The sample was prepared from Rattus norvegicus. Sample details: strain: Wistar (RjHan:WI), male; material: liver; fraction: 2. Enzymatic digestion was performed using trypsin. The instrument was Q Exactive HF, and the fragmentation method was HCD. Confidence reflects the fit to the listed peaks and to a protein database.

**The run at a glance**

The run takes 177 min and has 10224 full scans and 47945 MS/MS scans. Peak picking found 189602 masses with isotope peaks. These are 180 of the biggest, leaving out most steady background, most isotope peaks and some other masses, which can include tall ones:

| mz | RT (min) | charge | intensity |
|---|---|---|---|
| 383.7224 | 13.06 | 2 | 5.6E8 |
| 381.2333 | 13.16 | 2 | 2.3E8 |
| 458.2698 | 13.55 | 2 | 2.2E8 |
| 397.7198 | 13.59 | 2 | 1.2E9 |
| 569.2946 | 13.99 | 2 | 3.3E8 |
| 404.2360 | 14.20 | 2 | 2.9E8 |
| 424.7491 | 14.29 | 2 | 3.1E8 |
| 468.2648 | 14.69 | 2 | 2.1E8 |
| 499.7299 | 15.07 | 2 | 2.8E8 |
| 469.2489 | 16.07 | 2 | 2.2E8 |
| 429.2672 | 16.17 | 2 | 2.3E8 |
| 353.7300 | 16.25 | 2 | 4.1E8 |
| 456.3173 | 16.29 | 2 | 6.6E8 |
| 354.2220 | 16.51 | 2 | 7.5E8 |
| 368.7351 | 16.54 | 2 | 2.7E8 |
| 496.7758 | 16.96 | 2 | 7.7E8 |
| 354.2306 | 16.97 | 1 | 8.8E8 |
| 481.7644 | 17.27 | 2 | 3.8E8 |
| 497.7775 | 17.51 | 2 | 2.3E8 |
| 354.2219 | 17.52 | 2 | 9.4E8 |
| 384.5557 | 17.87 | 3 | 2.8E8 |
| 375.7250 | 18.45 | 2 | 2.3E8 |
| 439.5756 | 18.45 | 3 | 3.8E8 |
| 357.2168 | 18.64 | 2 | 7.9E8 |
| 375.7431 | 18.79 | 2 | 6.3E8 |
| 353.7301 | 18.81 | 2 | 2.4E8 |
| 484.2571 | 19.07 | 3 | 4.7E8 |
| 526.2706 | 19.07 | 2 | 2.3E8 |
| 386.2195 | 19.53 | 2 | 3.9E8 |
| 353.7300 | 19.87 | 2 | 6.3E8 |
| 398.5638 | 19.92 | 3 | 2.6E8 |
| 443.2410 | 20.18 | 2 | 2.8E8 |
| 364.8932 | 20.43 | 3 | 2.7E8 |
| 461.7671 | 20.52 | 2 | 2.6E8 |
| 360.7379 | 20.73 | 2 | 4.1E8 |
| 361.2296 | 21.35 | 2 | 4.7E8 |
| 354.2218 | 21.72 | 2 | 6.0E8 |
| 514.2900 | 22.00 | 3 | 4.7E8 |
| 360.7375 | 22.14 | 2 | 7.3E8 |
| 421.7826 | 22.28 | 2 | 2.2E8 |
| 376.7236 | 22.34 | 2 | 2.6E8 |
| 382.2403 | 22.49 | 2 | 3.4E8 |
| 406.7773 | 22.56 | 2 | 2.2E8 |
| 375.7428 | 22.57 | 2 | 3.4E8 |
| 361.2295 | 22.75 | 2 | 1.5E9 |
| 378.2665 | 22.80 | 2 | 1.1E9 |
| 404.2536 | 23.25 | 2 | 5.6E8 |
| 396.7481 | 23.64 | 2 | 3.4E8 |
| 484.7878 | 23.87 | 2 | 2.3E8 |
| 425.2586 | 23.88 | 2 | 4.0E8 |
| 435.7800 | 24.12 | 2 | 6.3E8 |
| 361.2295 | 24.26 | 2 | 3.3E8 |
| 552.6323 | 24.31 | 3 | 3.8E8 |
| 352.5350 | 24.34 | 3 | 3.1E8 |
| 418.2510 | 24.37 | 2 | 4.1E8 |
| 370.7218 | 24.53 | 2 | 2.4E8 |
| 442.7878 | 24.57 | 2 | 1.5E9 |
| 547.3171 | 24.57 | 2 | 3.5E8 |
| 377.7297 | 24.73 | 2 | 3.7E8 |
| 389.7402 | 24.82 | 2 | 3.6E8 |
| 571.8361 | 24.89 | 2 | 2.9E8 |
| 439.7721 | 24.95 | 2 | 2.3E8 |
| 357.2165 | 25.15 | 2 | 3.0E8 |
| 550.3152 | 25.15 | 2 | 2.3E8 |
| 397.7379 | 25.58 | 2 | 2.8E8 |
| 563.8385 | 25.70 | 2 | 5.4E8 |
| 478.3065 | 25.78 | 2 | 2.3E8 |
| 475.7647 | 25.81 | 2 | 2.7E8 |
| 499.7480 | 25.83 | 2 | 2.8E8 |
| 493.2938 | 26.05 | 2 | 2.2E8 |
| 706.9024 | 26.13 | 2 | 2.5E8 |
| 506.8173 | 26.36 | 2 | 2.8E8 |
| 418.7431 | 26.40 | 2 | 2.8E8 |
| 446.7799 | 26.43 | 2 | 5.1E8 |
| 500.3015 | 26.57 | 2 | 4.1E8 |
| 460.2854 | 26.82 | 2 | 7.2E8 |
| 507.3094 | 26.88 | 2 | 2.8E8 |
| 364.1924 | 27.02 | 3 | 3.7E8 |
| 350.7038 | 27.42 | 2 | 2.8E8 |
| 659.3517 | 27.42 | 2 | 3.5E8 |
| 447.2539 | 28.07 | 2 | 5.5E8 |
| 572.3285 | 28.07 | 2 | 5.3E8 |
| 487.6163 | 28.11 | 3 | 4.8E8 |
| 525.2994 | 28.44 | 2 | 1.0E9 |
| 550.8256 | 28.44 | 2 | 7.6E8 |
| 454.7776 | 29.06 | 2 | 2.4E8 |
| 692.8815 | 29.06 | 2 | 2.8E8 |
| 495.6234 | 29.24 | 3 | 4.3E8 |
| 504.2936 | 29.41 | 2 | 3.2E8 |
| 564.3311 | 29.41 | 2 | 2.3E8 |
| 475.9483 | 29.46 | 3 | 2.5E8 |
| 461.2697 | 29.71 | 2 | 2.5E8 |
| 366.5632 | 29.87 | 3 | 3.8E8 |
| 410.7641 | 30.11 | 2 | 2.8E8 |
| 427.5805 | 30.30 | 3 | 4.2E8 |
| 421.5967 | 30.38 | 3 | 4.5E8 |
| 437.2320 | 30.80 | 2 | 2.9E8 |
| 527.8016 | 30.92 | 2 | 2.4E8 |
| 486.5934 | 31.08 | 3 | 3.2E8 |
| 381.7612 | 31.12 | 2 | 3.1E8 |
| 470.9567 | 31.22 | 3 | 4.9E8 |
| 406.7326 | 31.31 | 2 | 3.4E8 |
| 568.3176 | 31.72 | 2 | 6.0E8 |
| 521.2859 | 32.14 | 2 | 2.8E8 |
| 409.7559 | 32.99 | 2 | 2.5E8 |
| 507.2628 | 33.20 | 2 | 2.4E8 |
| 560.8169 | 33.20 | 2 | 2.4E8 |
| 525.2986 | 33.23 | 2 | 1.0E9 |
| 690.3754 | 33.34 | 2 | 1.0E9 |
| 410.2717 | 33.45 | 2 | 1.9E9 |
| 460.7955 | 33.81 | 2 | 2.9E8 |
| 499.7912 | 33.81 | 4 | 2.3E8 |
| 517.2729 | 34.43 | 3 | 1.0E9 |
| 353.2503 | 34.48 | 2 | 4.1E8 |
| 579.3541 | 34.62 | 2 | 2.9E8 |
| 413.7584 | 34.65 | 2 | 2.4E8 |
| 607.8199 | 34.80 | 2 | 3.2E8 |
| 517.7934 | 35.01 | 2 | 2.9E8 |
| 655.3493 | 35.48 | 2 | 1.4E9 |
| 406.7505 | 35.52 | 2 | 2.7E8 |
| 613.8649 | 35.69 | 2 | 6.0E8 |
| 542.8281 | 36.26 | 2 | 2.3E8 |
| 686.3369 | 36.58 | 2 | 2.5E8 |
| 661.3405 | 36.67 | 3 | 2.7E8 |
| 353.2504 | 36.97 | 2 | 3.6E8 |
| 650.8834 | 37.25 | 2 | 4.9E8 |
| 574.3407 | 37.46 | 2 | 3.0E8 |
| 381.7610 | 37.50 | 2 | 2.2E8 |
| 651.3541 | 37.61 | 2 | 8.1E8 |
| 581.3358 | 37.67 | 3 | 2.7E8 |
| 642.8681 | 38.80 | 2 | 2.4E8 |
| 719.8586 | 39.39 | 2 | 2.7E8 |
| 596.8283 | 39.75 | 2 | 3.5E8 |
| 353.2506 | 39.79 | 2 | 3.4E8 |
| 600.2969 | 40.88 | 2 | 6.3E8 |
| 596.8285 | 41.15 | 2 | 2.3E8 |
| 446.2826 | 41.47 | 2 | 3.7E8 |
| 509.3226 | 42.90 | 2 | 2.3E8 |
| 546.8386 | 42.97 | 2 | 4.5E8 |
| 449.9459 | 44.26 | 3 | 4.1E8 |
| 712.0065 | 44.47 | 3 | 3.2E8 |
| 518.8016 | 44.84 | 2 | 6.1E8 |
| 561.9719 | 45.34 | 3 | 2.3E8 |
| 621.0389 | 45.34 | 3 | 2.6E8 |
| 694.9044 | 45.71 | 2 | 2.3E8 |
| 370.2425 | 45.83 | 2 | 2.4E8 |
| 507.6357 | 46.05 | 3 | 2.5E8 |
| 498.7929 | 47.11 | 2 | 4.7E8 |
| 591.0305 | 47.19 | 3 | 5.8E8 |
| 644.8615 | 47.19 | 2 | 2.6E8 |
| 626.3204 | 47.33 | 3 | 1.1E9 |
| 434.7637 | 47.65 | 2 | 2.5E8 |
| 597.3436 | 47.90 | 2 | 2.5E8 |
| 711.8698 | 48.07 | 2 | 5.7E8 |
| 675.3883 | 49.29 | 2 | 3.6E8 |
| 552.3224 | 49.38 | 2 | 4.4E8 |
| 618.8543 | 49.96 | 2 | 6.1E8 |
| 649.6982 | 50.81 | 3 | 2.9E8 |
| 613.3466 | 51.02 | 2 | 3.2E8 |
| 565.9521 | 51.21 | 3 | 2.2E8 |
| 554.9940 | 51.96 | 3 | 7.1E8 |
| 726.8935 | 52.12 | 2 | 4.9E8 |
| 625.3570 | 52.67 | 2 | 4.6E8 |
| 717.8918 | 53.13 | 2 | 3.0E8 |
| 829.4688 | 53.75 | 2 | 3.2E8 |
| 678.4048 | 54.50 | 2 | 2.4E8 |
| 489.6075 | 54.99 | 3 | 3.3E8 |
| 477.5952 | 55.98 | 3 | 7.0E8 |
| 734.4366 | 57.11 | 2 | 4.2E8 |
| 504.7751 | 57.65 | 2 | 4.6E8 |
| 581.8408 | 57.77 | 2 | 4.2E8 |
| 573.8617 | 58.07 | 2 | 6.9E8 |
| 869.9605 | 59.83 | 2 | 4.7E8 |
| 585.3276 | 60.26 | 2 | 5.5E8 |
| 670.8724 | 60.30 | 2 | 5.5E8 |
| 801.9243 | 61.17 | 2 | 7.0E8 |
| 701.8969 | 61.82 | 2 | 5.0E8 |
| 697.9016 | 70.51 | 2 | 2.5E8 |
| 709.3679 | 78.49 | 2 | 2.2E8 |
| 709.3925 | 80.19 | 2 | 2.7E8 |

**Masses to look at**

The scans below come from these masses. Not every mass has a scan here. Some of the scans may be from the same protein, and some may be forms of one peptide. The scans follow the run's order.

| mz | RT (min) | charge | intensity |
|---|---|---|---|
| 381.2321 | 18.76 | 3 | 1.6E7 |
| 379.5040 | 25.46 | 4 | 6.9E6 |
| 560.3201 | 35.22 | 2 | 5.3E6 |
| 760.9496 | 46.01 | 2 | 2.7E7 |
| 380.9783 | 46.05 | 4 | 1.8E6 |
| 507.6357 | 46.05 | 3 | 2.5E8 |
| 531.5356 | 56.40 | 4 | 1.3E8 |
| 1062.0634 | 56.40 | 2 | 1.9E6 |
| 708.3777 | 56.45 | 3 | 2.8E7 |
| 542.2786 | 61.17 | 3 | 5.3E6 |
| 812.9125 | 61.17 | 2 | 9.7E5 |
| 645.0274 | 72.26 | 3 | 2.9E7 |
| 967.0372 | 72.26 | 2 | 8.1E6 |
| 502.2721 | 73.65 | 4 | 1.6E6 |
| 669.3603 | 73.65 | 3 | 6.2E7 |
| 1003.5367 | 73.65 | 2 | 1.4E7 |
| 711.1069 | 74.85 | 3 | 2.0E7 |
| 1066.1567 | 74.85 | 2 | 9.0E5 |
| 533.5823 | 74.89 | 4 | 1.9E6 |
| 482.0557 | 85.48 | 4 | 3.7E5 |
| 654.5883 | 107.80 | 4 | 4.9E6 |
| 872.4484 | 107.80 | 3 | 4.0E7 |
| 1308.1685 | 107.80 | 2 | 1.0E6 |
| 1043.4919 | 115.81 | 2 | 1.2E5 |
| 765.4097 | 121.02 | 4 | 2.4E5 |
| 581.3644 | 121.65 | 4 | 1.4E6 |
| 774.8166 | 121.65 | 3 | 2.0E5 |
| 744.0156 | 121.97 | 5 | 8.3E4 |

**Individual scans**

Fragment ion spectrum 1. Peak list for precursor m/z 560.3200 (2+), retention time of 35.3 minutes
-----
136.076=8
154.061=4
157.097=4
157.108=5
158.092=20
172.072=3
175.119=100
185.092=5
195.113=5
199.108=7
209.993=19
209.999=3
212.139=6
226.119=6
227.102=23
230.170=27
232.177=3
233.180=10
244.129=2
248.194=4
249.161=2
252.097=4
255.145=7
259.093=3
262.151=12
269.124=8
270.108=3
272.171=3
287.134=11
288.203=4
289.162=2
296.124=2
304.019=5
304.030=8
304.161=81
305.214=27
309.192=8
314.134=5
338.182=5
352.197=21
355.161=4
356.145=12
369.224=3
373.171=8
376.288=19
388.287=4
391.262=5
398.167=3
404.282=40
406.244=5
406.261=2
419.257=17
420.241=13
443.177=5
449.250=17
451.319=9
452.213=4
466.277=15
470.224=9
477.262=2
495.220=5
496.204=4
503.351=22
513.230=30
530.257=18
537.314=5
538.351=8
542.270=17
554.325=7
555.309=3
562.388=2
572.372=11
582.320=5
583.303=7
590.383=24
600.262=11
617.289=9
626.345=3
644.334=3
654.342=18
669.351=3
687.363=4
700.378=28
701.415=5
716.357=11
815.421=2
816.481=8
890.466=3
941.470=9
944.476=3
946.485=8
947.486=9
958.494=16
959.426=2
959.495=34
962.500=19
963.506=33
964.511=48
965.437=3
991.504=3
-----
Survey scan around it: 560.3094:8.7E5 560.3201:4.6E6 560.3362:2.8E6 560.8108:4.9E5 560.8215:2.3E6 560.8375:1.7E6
Leading candidate: [TMTpro]-VVSPEER
Conf.: 0.99
Ion assignments:
- 157.11: y1-18
- 158.09: y1-17
- 175.12: y1
- 287.13: y2-17
- 296.12: internal SPE-18
- 304.16: y2
- 305.21: cleaved tag
- 314.13: internal SPE
- 356.15: internal PEE
- 376.29: a1
- 404.28: b1
- 443.18: internal SPEE
- 503.35: b2
- 513.23: y4-17
- 530.26: y4
- 562.39: a3
- 572.37: b3-18
- 590.38: b3
- 600.26: y5-17
- 617.29: y5
- 716.36: y6
- 816.48: b5

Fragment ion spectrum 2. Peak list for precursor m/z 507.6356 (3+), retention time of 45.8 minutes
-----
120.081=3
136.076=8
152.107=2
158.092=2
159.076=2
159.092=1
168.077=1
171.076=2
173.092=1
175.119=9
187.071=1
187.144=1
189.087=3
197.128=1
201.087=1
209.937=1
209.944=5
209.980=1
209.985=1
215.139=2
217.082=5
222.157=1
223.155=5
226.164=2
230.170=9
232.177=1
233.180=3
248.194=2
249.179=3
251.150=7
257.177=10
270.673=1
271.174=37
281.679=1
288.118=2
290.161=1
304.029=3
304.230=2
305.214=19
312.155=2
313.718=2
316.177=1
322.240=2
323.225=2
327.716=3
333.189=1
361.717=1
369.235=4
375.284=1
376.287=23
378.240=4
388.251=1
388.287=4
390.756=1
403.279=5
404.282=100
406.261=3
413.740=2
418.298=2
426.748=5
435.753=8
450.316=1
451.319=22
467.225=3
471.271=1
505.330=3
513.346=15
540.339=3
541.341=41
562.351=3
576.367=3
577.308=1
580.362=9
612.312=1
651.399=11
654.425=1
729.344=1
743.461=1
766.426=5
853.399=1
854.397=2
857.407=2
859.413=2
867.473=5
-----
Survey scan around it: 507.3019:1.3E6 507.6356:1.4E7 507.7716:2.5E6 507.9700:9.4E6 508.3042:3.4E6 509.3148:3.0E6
Leading candidate: [TMTpro]-VHLTDAEK[TMTpro]
Conf.: 0.99
Ion assignments:
- 159.08: internal DA-28
- 173.09: internal AE-28
- 187.07: internal DA
- 187.14: internal LT-28
- 189.09: internal TD-28
- 197.13: internal LT-18
- 201.09: internal AE
- 215.14: internal LT
- 217.08: internal TD
- 223.16: internal HL-28
- 226.16: y1^2
- 251.15: internal HL
- 271.17: b2^2
- 281.68: y2-18^2
- 288.12: internal TDA
- 305.21: cleaved tag
- 327.72: b3^2
- 369.24: b4-18^2
- 376.29: a1
- 378.24: b4^2
- 404.28: b1
- 426.75: b5-18^2
- 435.75: b5^2
- 451.32: y1
- 467.23: internal HLTD
- 471.27: b6^2
- 513.35: a2
- 541.34: b2
- 562.35: y2-18
- 580.36: y2
- 651.40: y3
- 654.43: b3
- 766.43: y4
- 867.47: y5

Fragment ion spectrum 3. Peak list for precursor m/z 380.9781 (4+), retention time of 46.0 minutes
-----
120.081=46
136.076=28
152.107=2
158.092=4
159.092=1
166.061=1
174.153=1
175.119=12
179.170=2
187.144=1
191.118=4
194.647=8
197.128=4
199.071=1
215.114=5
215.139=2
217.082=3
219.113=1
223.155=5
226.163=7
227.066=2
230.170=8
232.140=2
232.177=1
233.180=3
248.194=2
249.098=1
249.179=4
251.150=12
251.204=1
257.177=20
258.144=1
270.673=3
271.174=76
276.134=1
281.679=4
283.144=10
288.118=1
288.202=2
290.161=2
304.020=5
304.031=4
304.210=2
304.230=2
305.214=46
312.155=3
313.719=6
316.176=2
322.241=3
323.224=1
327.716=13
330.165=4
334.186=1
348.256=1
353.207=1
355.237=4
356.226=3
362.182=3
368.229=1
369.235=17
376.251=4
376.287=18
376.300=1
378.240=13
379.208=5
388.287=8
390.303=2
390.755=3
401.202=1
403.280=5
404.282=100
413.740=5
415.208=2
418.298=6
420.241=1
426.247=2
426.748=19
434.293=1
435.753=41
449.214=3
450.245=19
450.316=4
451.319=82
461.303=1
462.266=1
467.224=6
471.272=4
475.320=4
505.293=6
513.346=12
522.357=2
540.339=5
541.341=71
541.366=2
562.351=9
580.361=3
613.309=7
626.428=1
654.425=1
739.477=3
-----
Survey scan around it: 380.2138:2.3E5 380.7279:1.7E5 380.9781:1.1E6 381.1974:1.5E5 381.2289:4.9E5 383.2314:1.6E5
The same neutral mass as scan 2, at another charge and at about the same time. Recurring here: that scan's b3, b3^2, b4^2, b5^2, b6^2, y1, y1^2 and y2.
Leading candidate: [TMTpro]-VHLTDAEK[TMTpro]
Conf.: 0.99
Ion assignments:
- 187.14: internal LT-28
- 197.13: internal LT-18
- 199.07: internal TD-18
- 215.14: internal LT
- 217.08: internal TD
- 223.16: internal HL-28
- 226.16: y1^2
- 251.15: internal HL
- 271.17: b2^2
- 281.68: y2-18^2
- 288.12: internal TDA
- 305.21: cleaved tag
- 312.16: internal LTD-18
- 327.72: b3^2
- 330.17: internal LTD
- 369.24: b4-18^2
- 376.29: a1
- 378.24: b4^2
- 401.20: internal LTDA
- 404.28: b1
- 426.75: b5-18^2
- 434.29: y1-17
- 435.75: b5^2
- 451.32: y1
- 462.27: b6-18^2
- 467.22: internal HLTD
- 471.27: b6^2
- 513.35: a2
- 541.34: b2
- 562.35: y2-18
- 580.36: y2
- 626.43: a3
- 654.43: b3

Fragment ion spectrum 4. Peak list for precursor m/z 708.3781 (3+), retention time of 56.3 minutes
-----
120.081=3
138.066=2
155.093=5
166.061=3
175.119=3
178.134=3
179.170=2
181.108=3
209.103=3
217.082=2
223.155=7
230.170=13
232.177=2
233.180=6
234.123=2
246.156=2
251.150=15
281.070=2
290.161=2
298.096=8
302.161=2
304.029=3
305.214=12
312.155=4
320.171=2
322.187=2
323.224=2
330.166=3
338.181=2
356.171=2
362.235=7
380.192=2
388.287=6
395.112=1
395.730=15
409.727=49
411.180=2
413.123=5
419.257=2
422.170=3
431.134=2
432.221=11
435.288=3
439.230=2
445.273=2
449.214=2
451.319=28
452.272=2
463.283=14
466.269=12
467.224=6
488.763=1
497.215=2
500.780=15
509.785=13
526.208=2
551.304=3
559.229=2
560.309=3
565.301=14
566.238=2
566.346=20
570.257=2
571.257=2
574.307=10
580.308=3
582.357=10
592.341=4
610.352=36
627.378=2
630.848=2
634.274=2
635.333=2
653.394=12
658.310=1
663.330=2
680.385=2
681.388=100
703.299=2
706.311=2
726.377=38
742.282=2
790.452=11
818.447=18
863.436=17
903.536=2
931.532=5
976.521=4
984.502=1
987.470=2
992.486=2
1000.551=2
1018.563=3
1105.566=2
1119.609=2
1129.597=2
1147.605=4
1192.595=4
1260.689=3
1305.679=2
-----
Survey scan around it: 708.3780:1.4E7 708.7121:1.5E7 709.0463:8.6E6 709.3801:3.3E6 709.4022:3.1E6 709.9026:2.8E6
Leading candidate: [TMTpro]-GTFAHLSELHC[Carbamidomethyl]DK[TMTpro]
Conf.: 0.99
Ion assignments:
- 120.08: imm F
- 181.11: internal AH-28
- 209.10: internal AH
- 217.08: internal SE
- 223.16: internal HL-28
- 251.15: internal HL
- 298.10: internal HC[Carbamidomethyl]
- 305.21: cleaved tag
- 312.16: internal LSE-18
- 320.17: internal HLS-18
- 322.19: internal AHL
- 330.17: internal LSE
- 338.18: internal HLS
- 356.17: internal FAH
- 362.24: b1
- 380.19: internal ELH
- 409.73: b5^2
- 411.18: internal LHC[Carbamidomethyl]
- 413.12: internal HC[Carbamidomethyl]D
- 432.22: y4^2
- 435.29: a2
- 445.27: b2-18
- 451.32: y1
- 463.28: b2
- 466.27: b6^2
- 467.22: internal HLSE
- 488.76: y5^2
- 500.78: b7-18^2
- 509.79: b7^2
- 526.21: internal LHC[Carbamidomethyl]D
- 565.30: b8-18^2
- 566.35: y2
- 574.31: b8^2
- 582.36: a3
- 592.34: b3-18
- 610.35: b3
- 630.85: b9^2
- 653.39: a4
- 681.39: b4
- 726.38: y3
- 790.45: a5
- 818.45: b5
- 863.44: y4
- 903.54: a6
- 931.53: b6
- 976.52: y5
- 1000.55: b7-18
- 1018.56: b7
- 1105.57: y6
- 1119.61: a8
- 1129.60: b8-18
- 1147.61: b8
- 1192.60: y7
- 1260.69: b9
- 1305.68: y8

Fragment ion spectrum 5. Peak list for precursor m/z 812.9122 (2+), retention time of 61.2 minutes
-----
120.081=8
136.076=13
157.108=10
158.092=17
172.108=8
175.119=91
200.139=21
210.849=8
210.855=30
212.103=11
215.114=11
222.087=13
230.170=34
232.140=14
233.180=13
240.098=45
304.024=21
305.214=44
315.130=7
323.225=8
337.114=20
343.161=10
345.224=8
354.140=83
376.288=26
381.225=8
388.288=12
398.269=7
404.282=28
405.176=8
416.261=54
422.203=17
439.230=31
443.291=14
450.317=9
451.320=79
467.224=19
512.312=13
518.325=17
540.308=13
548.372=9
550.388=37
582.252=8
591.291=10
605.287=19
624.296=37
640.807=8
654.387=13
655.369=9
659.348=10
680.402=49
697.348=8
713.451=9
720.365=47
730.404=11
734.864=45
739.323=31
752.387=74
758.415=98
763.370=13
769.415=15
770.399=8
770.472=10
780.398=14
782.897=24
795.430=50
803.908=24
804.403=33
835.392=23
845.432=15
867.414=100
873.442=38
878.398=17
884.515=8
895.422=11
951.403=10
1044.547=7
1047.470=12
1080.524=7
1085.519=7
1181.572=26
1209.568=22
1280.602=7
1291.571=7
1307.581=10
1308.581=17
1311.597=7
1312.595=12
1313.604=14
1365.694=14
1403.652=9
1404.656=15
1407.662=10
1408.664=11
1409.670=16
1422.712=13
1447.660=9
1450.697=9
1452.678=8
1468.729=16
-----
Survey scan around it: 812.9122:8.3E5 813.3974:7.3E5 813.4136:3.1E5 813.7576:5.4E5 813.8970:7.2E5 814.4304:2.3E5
Leading candidate: [TMTpro]-VNPDDVGGEALGR with a sodium ion in place of a proton (+21.982 Da) (unlocalised)
Conf.: 0.90
Ion assignments:
- 157.11: y1-18
- 158.09: y1-17
- 175.12: y1
- 215.11: y2-17
- 232.14: y2
- 305.21: cleaved tag
- 315.13: internal GGEA
- 343.16: internal VGGE
- 345.22: y3
- 376.29: a1
- 404.28: b1
- 416.26: y4
- 518.33: b2
- 659.35: y7
- 752.39: b4
- 758.42: y8
- 803.91: p-18^2
- 804.40: p-17^2
- 867.41: b5
- 873.44: y9
- 1080.52: b8
- 1181.57: a9
- 1209.57: b9
- 1280.60: b10
- 1422.71: a12
- 1450.70: b12

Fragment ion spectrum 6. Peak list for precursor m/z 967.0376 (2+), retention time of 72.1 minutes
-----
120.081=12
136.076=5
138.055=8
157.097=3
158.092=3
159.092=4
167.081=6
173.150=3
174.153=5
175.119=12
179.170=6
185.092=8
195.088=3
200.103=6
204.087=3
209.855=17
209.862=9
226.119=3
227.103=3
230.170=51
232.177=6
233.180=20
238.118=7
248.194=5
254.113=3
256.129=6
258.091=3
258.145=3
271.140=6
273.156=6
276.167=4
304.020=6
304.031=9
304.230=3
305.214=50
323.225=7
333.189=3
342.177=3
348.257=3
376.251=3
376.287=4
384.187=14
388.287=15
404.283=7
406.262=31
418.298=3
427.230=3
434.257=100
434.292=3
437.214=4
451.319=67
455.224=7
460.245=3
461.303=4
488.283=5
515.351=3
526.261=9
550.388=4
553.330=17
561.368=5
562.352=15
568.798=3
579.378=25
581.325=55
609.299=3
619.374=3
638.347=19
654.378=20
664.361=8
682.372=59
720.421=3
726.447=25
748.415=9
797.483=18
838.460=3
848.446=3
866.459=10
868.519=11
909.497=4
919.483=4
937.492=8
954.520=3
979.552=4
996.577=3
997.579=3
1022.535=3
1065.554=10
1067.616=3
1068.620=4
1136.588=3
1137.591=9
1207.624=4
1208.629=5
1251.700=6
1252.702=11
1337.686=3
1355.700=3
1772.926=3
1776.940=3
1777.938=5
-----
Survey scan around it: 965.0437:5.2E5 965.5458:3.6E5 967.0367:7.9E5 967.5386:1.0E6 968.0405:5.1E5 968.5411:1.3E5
Leading candidate: [TMTpro]-EFTPSAQAAFQK[TMTpro]
Conf.: 0.99
Ion assignments:
- 120.08: imm F
- 157.10: internal PS-28
- 167.08: internal PS-18
- 185.09: internal PS
- 200.10: internal AQ
- 238.12: internal PSA-18
- 256.13: internal PSA
- 271.14: internal AQA
- 305.21: cleaved tag
- 342.18: internal AQAA
- 384.19: internal PSAQ
- 406.26: a1
- 434.26: b1
- 434.29: y1-17
- 451.32: y1
- 455.22: internal PSAQA
- 526.26: internal PSAQAA
- 553.33: a2
- 561.37: y2-18
- 562.35: y2-17
- 579.38: y2
- 581.33: b2
- 654.38: a3
- 664.36: b3-18
- 682.37: b3
- 726.45: y3
- 797.48: y4
- 838.46: a5
- 848.45: b5-18
- 866.46: b5
- 868.52: y5
- 909.50: a6
- 919.48: b6-18
- 937.49: b6
- 979.55: y6-17
- 996.58: y6
- 997.58: y6 isotope
- 1065.55: b7
- 1067.62: y7
- 1068.62: y7 isotope
- 1136.59: b8
- 1207.62: b9
- 1208.63: b9 isotope
- 1251.70: y9

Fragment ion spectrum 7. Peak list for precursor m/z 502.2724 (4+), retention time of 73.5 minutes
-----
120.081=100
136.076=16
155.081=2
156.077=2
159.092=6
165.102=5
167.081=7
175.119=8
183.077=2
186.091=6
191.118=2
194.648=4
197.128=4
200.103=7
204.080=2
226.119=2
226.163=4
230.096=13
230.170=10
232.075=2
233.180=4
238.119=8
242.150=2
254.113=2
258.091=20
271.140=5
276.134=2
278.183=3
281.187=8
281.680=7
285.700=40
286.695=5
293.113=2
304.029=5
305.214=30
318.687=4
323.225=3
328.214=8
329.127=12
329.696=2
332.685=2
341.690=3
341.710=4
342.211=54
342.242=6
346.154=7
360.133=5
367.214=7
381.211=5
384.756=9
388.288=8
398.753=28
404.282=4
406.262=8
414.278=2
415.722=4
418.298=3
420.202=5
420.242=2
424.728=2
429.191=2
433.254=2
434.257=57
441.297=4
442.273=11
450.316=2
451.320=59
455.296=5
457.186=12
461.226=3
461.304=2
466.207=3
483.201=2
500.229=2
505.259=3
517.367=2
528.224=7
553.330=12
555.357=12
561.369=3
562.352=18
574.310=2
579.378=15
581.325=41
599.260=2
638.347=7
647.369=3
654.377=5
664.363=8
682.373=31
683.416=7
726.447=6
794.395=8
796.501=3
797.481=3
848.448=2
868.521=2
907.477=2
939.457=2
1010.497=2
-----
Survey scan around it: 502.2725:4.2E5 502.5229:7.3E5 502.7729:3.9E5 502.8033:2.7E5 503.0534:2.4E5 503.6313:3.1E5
Leading candidate: [TMTpro]-EFTPC[Carbamidomethyl]AQAAFQK[TMTpro]
Conf.: 0.99
Ion assignments:
- 120.08: imm F
- 200.10: internal AQ
- 204.08: internal C[Carbamidomethyl]A-28
- 226.16: y1^2
- 230.10: internal PC[Carbamidomethyl]-28
- 232.08: internal C[Carbamidomethyl]A
- 258.09: internal PC[Carbamidomethyl]
- 271.14: internal AQA
- 276.13: internal FQ
- 281.68: y2-17^2
- 305.21: cleaved tag
- 329.13: internal PC[Carbamidomethyl]A
- 360.13: internal C[Carbamidomethyl]AQ
- 406.26: a1
- 434.26: b1
- 451.32: y1
- 457.19: internal PC[Carbamidomethyl]AQ
- 528.22: internal PC[Carbamidomethyl]AQA
- 553.33: a2
- 561.37: y2-18
- 562.35: y2-17
- 579.38: y2
- 581.33: b2
- 599.26: internal PC[Carbamidomethyl]AQAA
- 654.38: a3
- 664.36: b3-18
- 682.37: b3
- 726.45: y3
- 797.48: y4
- 868.52: y5
- 939.46: b5
- 1010.50: b6

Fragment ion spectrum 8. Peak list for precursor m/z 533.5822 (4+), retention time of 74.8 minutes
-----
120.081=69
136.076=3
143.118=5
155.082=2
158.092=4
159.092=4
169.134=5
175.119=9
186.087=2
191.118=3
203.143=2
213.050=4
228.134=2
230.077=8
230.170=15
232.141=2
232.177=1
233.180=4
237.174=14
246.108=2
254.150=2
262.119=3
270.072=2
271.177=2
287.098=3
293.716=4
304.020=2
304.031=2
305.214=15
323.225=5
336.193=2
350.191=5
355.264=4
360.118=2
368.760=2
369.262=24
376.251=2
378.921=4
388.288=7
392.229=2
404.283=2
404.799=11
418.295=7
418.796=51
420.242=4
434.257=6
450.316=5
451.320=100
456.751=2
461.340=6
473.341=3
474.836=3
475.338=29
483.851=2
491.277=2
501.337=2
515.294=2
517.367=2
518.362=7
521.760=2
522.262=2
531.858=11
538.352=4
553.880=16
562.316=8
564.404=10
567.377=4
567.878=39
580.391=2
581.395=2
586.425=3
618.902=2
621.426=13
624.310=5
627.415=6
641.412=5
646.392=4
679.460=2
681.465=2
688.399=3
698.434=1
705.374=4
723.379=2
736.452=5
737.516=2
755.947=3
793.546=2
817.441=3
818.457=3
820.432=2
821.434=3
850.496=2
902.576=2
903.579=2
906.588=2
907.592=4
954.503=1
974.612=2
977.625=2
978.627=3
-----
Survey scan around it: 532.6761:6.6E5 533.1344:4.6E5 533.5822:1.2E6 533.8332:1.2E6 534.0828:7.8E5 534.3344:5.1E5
Leading candidate: [TMTpro]-K[TMTpro]VINAFNDGLK[TMTpro]
Conf.: 0.99
Ion assignments:
- 120.08: imm F
- 158.09: internal NA-28
- 186.09: internal NA
- 228.13: internal IN
- 230.08: internal ND
- 262.12: internal FN
- 287.10: internal NDG
- 305.21: cleaved tag
- 369.26: b1^2
- 418.80: b2^2
- 451.32: y1
- 475.34: b3^2
- 564.40: y2
- 567.88: b5^2
- 621.43: y3
- 641.41: b6^2
- 698.43: b7^2
- 736.45: y4
- 737.52: b1
- 755.95: b8^2
- 850.50: y5

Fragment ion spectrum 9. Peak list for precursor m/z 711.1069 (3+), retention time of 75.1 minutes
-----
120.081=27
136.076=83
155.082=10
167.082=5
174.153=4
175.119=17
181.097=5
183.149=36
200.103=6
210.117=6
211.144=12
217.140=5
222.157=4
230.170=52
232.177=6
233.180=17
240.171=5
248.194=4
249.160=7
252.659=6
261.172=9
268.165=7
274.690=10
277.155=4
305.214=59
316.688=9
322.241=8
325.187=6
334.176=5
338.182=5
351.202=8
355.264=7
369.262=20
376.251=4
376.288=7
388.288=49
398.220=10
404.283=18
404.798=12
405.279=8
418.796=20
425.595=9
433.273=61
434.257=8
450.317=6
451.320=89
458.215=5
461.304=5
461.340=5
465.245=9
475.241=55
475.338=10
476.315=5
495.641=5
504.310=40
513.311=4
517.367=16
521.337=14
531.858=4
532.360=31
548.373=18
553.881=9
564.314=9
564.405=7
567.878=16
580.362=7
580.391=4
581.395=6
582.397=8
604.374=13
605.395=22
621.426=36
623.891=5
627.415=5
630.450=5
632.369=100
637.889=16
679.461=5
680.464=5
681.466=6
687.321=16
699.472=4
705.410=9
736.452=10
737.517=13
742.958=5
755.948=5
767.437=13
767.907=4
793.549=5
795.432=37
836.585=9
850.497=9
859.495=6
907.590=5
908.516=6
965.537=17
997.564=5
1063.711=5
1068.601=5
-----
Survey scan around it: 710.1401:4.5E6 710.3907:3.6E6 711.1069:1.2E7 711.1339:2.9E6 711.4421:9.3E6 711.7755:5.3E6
The same neutral mass as scan 8, at another charge and at about the same time. The peaks in common include that scan's b3^2, b5^2, b8^2, y1, y2, y3, y4 and y5.
Leading candidate: [TMTpro]-K[TMTpro]VINAFNDGLK[TMTpro]
Conf.: 0.99
Ion assignments:
- 120.08: imm F
- 305.21: cleaved tag
- 369.26: b1^2
- 418.80: b2^2
- 451.32: y1
- 475.34: b3^2
- 532.36: b4^2
- 564.41: y2
- 567.88: b5^2
- 621.43: y3
- 736.45: y4
- 737.52: b1
- 755.95: b8^2
- 836.59: b2
- 850.50: y5
- 997.56: y6
- 1063.71: b4
- 1068.60: y7

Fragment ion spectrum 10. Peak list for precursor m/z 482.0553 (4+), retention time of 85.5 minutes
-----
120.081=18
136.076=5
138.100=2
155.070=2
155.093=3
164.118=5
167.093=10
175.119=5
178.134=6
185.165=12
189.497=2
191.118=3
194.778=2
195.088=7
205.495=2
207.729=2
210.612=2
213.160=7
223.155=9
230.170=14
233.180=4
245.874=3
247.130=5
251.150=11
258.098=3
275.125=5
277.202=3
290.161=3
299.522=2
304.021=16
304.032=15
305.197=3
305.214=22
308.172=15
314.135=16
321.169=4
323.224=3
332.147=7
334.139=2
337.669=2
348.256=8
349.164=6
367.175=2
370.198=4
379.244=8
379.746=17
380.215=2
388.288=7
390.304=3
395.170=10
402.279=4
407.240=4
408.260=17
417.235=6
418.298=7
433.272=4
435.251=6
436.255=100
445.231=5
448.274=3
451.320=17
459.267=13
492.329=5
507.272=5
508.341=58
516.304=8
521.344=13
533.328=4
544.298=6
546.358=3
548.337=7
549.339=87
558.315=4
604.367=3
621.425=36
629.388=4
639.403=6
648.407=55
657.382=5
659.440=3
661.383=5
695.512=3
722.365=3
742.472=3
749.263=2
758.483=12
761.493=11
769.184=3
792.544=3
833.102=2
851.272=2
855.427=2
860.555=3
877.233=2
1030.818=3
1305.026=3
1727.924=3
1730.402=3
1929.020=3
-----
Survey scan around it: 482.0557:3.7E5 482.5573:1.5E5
Leading candidate: [TMTpro]-MIVIVLGHHLGK[TMTpro]
Conf.: 0.99
Ion assignments:
- 167.09: internal GH-28
- 185.17: internal IV-28
- 195.09: internal GH
- 213.16: internal IV
- 223.16: internal HL-28
- 247.13: internal HH-28
- 251.15: internal HL
- 275.13: internal HH
- 305.21: cleaved tag
- 308.17: internal LGH
- 332.15: internal GHH
- 379.75: y4^2
- 407.24: internal VLGH
- 408.26: a1
- 436.26: b1
- 445.23: internal LGHH
- 448.27: y5^2
- 451.32: y1
- 508.34: y2
- 521.34: a2
- 533.33: y7^2
- 549.34: b2
- 621.43: y3
- 639.40: y9^2
- 648.41: b3
- 758.48: y4
- 761.49: b4
- 860.56: b5

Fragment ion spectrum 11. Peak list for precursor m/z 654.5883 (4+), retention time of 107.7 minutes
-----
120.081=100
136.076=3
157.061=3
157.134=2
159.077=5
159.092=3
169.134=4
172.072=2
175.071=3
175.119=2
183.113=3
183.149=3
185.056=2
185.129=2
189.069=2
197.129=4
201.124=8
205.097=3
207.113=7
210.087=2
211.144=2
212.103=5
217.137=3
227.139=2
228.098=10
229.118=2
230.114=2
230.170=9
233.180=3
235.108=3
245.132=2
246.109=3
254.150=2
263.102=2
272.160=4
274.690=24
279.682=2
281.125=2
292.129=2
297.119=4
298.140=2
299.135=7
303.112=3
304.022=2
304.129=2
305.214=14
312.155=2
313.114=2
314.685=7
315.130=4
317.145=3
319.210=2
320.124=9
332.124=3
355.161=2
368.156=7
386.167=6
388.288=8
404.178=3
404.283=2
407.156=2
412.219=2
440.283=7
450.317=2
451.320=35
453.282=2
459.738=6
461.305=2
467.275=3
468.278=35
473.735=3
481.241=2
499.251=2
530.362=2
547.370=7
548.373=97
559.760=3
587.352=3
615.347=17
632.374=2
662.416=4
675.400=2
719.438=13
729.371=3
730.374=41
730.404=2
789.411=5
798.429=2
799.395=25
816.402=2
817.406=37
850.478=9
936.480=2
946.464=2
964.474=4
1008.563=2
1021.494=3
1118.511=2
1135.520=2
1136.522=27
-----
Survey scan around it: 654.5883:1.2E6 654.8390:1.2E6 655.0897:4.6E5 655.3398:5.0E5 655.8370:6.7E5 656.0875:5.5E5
Leading candidate: [TMTpro]-YFDSFGDLSSASAIMGNPK[TMTpro]
Conf.: 0.99
Ion assignments:
- 120.08: imm F
- 136.08: imm Y
- 157.06: internal SS-18
- 157.13: internal AI-28
- 159.08: internal SA
- 172.07: internal GN
- 175.07: internal SS
- 183.11: internal LS-18
- 185.13: internal AI
- 189.07: internal MG
- 201.12: internal LS
- 205.10: internal FG
- 207.11: internal SF-28
- 212.10: internal NP
- 217.14: internal IM-28
- 228.10: internal SSA-18
- 229.12: internal DL
- 230.11: internal ASA
- 235.11: internal SF
- 245.13: internal IM
- 246.11: internal SSA
- 254.15: internal SAI-18
- 263.10: internal FD
- 272.16: internal SAI
- 274.69: y2^2
- 292.13: internal SFG
- 303.11: internal MGN
- 305.21: cleaved tag
- 317.15: internal SASA
- 320.12: internal FGD
- 407.16: internal DSFG
- 440.28: a1
- 451.32: y1
- 468.28: b1
- 530.36: y2-18
- 548.37: y2
- 587.35: a2
- 615.35: b2
- 662.42: y3
- 719.44: y4
- 730.37: b3
- 789.41: y13-17^2
- 799.40: b4-18
- 817.41: b4
- 850.48: y5
- 936.48: a5
- 946.46: b5-18
- 964.47: b5
- 1021.49: b6
- 1118.51: b7-18
- 1136.52: b7

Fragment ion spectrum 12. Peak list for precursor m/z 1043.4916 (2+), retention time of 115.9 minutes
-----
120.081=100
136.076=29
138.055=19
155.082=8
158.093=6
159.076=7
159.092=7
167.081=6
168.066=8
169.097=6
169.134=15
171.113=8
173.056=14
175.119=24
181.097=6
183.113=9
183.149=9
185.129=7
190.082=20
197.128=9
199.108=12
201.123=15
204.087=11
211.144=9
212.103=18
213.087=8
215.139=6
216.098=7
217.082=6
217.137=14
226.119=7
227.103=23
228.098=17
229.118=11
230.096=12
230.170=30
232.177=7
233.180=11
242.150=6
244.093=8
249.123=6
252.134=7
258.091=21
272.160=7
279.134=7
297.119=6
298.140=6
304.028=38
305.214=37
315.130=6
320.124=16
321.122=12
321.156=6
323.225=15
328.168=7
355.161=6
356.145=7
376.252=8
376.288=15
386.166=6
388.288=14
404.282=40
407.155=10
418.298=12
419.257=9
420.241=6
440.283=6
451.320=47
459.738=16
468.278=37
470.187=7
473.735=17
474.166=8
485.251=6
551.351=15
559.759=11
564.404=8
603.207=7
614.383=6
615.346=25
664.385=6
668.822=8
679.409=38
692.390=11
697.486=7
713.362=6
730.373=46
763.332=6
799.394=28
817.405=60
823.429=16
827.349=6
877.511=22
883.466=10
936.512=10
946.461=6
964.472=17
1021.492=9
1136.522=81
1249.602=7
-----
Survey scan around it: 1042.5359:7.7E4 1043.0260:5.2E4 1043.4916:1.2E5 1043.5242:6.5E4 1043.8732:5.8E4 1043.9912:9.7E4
Compared with scan 11, the neutral mass is about 529.36 Da lighter. Recurring here: scan 11's b1, b2, b3, b4, b5, b6 and b7. Moved by the same mass: scan 11's y4 to 190.08 (y2 here), y5 to 321.12 (y3 here).
Leading candidate: [TMTpro]-YFDSFGDLSSASAIMGN
Conf.: 0.99
Ion assignments:
- 120.08: imm F
- 136.08: imm Y
- 173.06: y2-17
- 190.08: y2
- 272.16: internal SAI
- 305.21: cleaved tag
- 320.12: internal FGD
- 321.12: y3
- 407.16: internal DSFG
- 440.28: a1
- 468.28: b1
- 615.35: b2
- 730.37: b3
- 799.39: b4-18
- 817.41: b4
- 946.46: b5-18
- 964.47: b5
- 1021.49: b6
- 1136.52: b7
- 1249.60: b8

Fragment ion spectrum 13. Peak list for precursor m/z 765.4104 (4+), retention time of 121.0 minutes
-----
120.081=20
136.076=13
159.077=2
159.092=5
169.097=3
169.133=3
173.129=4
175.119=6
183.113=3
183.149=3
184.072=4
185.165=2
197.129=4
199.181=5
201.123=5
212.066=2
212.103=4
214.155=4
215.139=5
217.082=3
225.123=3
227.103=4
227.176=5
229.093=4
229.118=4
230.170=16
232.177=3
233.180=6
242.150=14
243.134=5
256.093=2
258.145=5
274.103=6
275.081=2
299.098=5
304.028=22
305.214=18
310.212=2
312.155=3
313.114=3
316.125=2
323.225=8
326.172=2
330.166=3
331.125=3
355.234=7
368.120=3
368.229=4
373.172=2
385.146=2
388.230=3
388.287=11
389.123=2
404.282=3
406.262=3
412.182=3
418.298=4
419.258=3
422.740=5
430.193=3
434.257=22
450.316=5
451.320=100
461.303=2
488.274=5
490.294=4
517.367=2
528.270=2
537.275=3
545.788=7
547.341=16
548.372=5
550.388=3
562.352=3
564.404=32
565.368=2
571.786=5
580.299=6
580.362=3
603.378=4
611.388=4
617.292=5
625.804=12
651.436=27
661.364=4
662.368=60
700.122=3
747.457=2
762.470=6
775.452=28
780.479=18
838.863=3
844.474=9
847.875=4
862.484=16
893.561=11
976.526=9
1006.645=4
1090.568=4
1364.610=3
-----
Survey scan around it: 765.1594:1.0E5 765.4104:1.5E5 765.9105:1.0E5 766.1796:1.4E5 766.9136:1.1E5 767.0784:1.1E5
Leading candidate: no confident match

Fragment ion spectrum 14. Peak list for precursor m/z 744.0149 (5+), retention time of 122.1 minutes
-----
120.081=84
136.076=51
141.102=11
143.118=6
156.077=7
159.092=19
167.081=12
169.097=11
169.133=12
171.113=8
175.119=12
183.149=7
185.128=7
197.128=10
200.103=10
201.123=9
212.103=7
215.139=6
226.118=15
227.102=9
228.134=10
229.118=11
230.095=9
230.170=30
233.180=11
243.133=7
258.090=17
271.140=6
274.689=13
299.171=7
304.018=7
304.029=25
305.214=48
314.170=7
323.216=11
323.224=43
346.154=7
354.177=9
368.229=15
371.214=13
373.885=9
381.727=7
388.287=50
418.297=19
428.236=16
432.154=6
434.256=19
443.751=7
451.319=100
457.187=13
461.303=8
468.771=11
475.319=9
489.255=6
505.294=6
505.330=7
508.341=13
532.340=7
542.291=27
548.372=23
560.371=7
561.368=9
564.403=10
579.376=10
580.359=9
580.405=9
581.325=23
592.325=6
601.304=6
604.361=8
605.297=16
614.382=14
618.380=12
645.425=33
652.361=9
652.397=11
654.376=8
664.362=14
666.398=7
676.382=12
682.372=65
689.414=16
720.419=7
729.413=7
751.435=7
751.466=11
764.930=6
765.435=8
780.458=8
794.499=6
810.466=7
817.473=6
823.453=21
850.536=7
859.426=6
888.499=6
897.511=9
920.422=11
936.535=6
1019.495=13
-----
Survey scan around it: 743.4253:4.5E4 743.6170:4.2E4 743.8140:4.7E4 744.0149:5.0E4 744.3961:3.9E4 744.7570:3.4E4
Leading candidate: [TMTpro]-EFTPC[Carbamidomethyl]AQAAFQK[TMTpro]VVAGVASALAHK[TMTpro]YH at M+2
Conf.: 0.90
Ion assignments:
- 120.08: imm F
- 136.08: imm Y
- 156.08: y1
- 228.13: internal VAG
- 271.14: internal AQA
- 299.17: internal AGVA
- 305.21: cleaved tag
- 434.26: b1
- 457.19: internal PC[Carbamidomethyl]AQ
- 581.33: b2
- 654.38: a3
- 664.36: b3-18
- 682.37: b3
- 729.41: y11^2
- 751.44: y3
- 764.93: y12^2
- 765.44: y12^2 isotope
- 888.50: y4

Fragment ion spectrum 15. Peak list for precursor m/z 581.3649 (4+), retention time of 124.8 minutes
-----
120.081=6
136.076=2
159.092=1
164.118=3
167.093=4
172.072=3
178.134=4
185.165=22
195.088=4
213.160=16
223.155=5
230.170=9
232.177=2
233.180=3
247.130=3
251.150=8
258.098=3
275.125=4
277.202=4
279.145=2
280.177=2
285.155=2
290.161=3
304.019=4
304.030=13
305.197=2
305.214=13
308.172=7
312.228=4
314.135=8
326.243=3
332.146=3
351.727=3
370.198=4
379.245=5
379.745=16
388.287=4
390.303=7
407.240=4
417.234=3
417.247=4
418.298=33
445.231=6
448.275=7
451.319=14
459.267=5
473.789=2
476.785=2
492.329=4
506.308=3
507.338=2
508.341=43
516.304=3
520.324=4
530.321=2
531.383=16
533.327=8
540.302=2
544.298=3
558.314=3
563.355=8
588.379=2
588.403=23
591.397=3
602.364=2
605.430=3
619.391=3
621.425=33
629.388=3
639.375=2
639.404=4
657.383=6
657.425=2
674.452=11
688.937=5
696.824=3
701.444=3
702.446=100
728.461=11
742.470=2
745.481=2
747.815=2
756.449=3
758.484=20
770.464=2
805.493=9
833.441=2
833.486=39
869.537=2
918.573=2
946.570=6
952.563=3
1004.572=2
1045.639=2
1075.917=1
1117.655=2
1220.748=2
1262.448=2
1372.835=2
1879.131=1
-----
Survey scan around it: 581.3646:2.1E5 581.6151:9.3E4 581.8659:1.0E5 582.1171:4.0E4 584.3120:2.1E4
Relative to scan 10, this peptide measures about 397.24 Da heavier. Shared peaks include that scan's y1, y2, y3, y4, y4^2, y5^2, y7^2 and y9^2. Shifted by that mass: scan 10's b1 to 833.49 (b5 here), b2 to 946.57 (b6 here), b3 to 1045.64 (b7 here).
Leading candidate: [TMTpro]-LLGNMIVIVLGHHLGK[TMTpro]
Conf.: 0.99
Ion assignments:
- 167.09: internal GH-28
- 172.07: internal GN
- 185.17: internal IV-28
- 195.09: internal GH
- 213.16: internal IV
- 223.16: internal HL-28
- 247.13: internal HH-28
- 251.15: internal HL
- 275.13: internal HH
- 285.16: internal LGN
- 305.21: cleaved tag
- 308.17: internal LGH
- 312.23: internal VIV
- 326.24: internal IVI
- 332.15: internal GHH
- 379.75: y4^2
- 390.30: a1
- 407.24: internal VLGH
- 418.30: b1
- 445.23: internal LGHH
- 448.28: y5^2
- 451.32: y1
- 476.79: y6^2
- 508.34: y2
- 531.38: b2
- 533.33: y7^2
- 588.40: b3
- 621.43: y3
- 639.40: y9^2
- 674.45: a4
- 688.94: y10^2
- 702.45: b4
- 745.48: y11^2
- 758.48: y4
- 805.49: a5
- 833.49: b5
- 918.57: a6
- 946.57: b6
- 952.56: y6
- 1045.64: b7

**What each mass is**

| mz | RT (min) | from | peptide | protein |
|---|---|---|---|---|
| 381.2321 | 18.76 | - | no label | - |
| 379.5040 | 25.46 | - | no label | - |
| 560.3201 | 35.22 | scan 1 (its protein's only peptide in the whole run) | [TMTpro]-VVSPEER | Aqp8 (rests on one peptide) |
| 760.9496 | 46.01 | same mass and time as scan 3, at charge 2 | [TMTpro]-VHLTDAEK[TMTpro] | Hbb (or a close relative) |
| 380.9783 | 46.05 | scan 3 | [TMTpro]-VHLTDAEK[TMTpro] | Hbb (or a close relative) |
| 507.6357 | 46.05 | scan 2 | [TMTpro]-VHLTDAEK[TMTpro] | Hbb (or a close relative) |
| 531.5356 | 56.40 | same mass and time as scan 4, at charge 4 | [TMTpro]-GTFAHLSELHC[Carbamidomethyl]DK[TMTpro] | Hbb (or a close relative) |
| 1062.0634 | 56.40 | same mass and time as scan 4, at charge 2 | [TMTpro]-GTFAHLSELHC[Carbamidomethyl]DK[TMTpro] | Hbb (or a close relative) |
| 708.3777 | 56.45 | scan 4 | [TMTpro]-GTFAHLSELHC[Carbamidomethyl]DK[TMTpro] | Hbb (or a close relative) |
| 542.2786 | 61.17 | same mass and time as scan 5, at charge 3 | [TMTpro]-VNPDDVGGEALGR, carrying a sodium ion in place of a proton (+21.982 Da) at an undetermined site | Hbb (or a close relative) |
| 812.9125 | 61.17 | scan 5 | [TMTpro]-VNPDDVGGEALGR plus a sodium ion in place of a proton (+21.982 Da), site not determined | Hbb (or a close relative) |
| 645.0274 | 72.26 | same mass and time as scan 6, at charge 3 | [TMTpro]-EFTPSAQAAFQK[TMTpro] | a variant or close relative of Hbb |
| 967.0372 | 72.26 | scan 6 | [TMTpro]-EFTPSAQAAFQK[TMTpro] | a variant or close relative of Hbb |
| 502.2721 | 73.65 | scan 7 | [TMTpro]-EFTPC[Carbamidomethyl]AQAAFQK[TMTpro] | Hbb (or a close relative) |
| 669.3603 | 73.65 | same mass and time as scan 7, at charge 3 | [TMTpro]-EFTPC[Carbamidomethyl]AQAAFQK[TMTpro] | Hbb (or a close relative) |
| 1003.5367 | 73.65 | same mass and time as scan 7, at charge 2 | [TMTpro]-EFTPC[Carbamidomethyl]AQAAFQK[TMTpro] | Hbb (or a close relative) |
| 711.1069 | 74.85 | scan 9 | [TMTpro]-K[TMTpro]VINAFNDGLK[TMTpro] | Hbb (or a close relative) |
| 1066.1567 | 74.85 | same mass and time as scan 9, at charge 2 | [TMTpro]-K[TMTpro]VINAFNDGLK[TMTpro] | Hbb (or a close relative) |
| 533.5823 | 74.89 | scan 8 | [TMTpro]-K[TMTpro]VINAFNDGLK[TMTpro] | Hbb (or a close relative) |
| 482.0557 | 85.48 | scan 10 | [TMTpro]-MIVIVLGHHLGK[TMTpro] | Hbb (or a close relative) |
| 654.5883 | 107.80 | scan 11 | [TMTpro]-YFDSFGDLSSASAIMGNPK[TMTpro] | Hbb (or a close relative) |
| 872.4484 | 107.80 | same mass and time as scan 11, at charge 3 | [TMTpro]-YFDSFGDLSSASAIMGNPK[TMTpro] | Hbb (or a close relative) |
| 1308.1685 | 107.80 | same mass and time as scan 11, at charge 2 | [TMTpro]-YFDSFGDLSSASAIMGNPK[TMTpro] | Hbb (or a close relative) |
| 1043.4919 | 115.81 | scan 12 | [TMTpro]-YFDSFGDLSSASAIMGN | Hbb (or a close relative) |
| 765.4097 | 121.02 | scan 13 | no label | - |
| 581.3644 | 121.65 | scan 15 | [TMTpro]-LLGNMIVIVLGHHLGK[TMTpro] | Hbb (or a close relative) |
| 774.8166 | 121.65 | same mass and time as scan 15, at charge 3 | [TMTpro]-LLGNMIVIVLGHHLGK[TMTpro] | Hbb (or a close relative) |
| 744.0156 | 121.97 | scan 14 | [TMTpro]-EFTPC[Carbamidomethyl]AQAAFQK[TMTpro]VVAGVASALAHK[TMTpro]YH at M+2 | Hbb (or a close relative) |

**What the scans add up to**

- Scans 2, 3, 4, 5, 6, 7, 8, 9, 10, 11, 12, 14 and 15: 11 peptides of Hemoglobin subunit beta-1 (Hbb, P02091) or of its close relatives.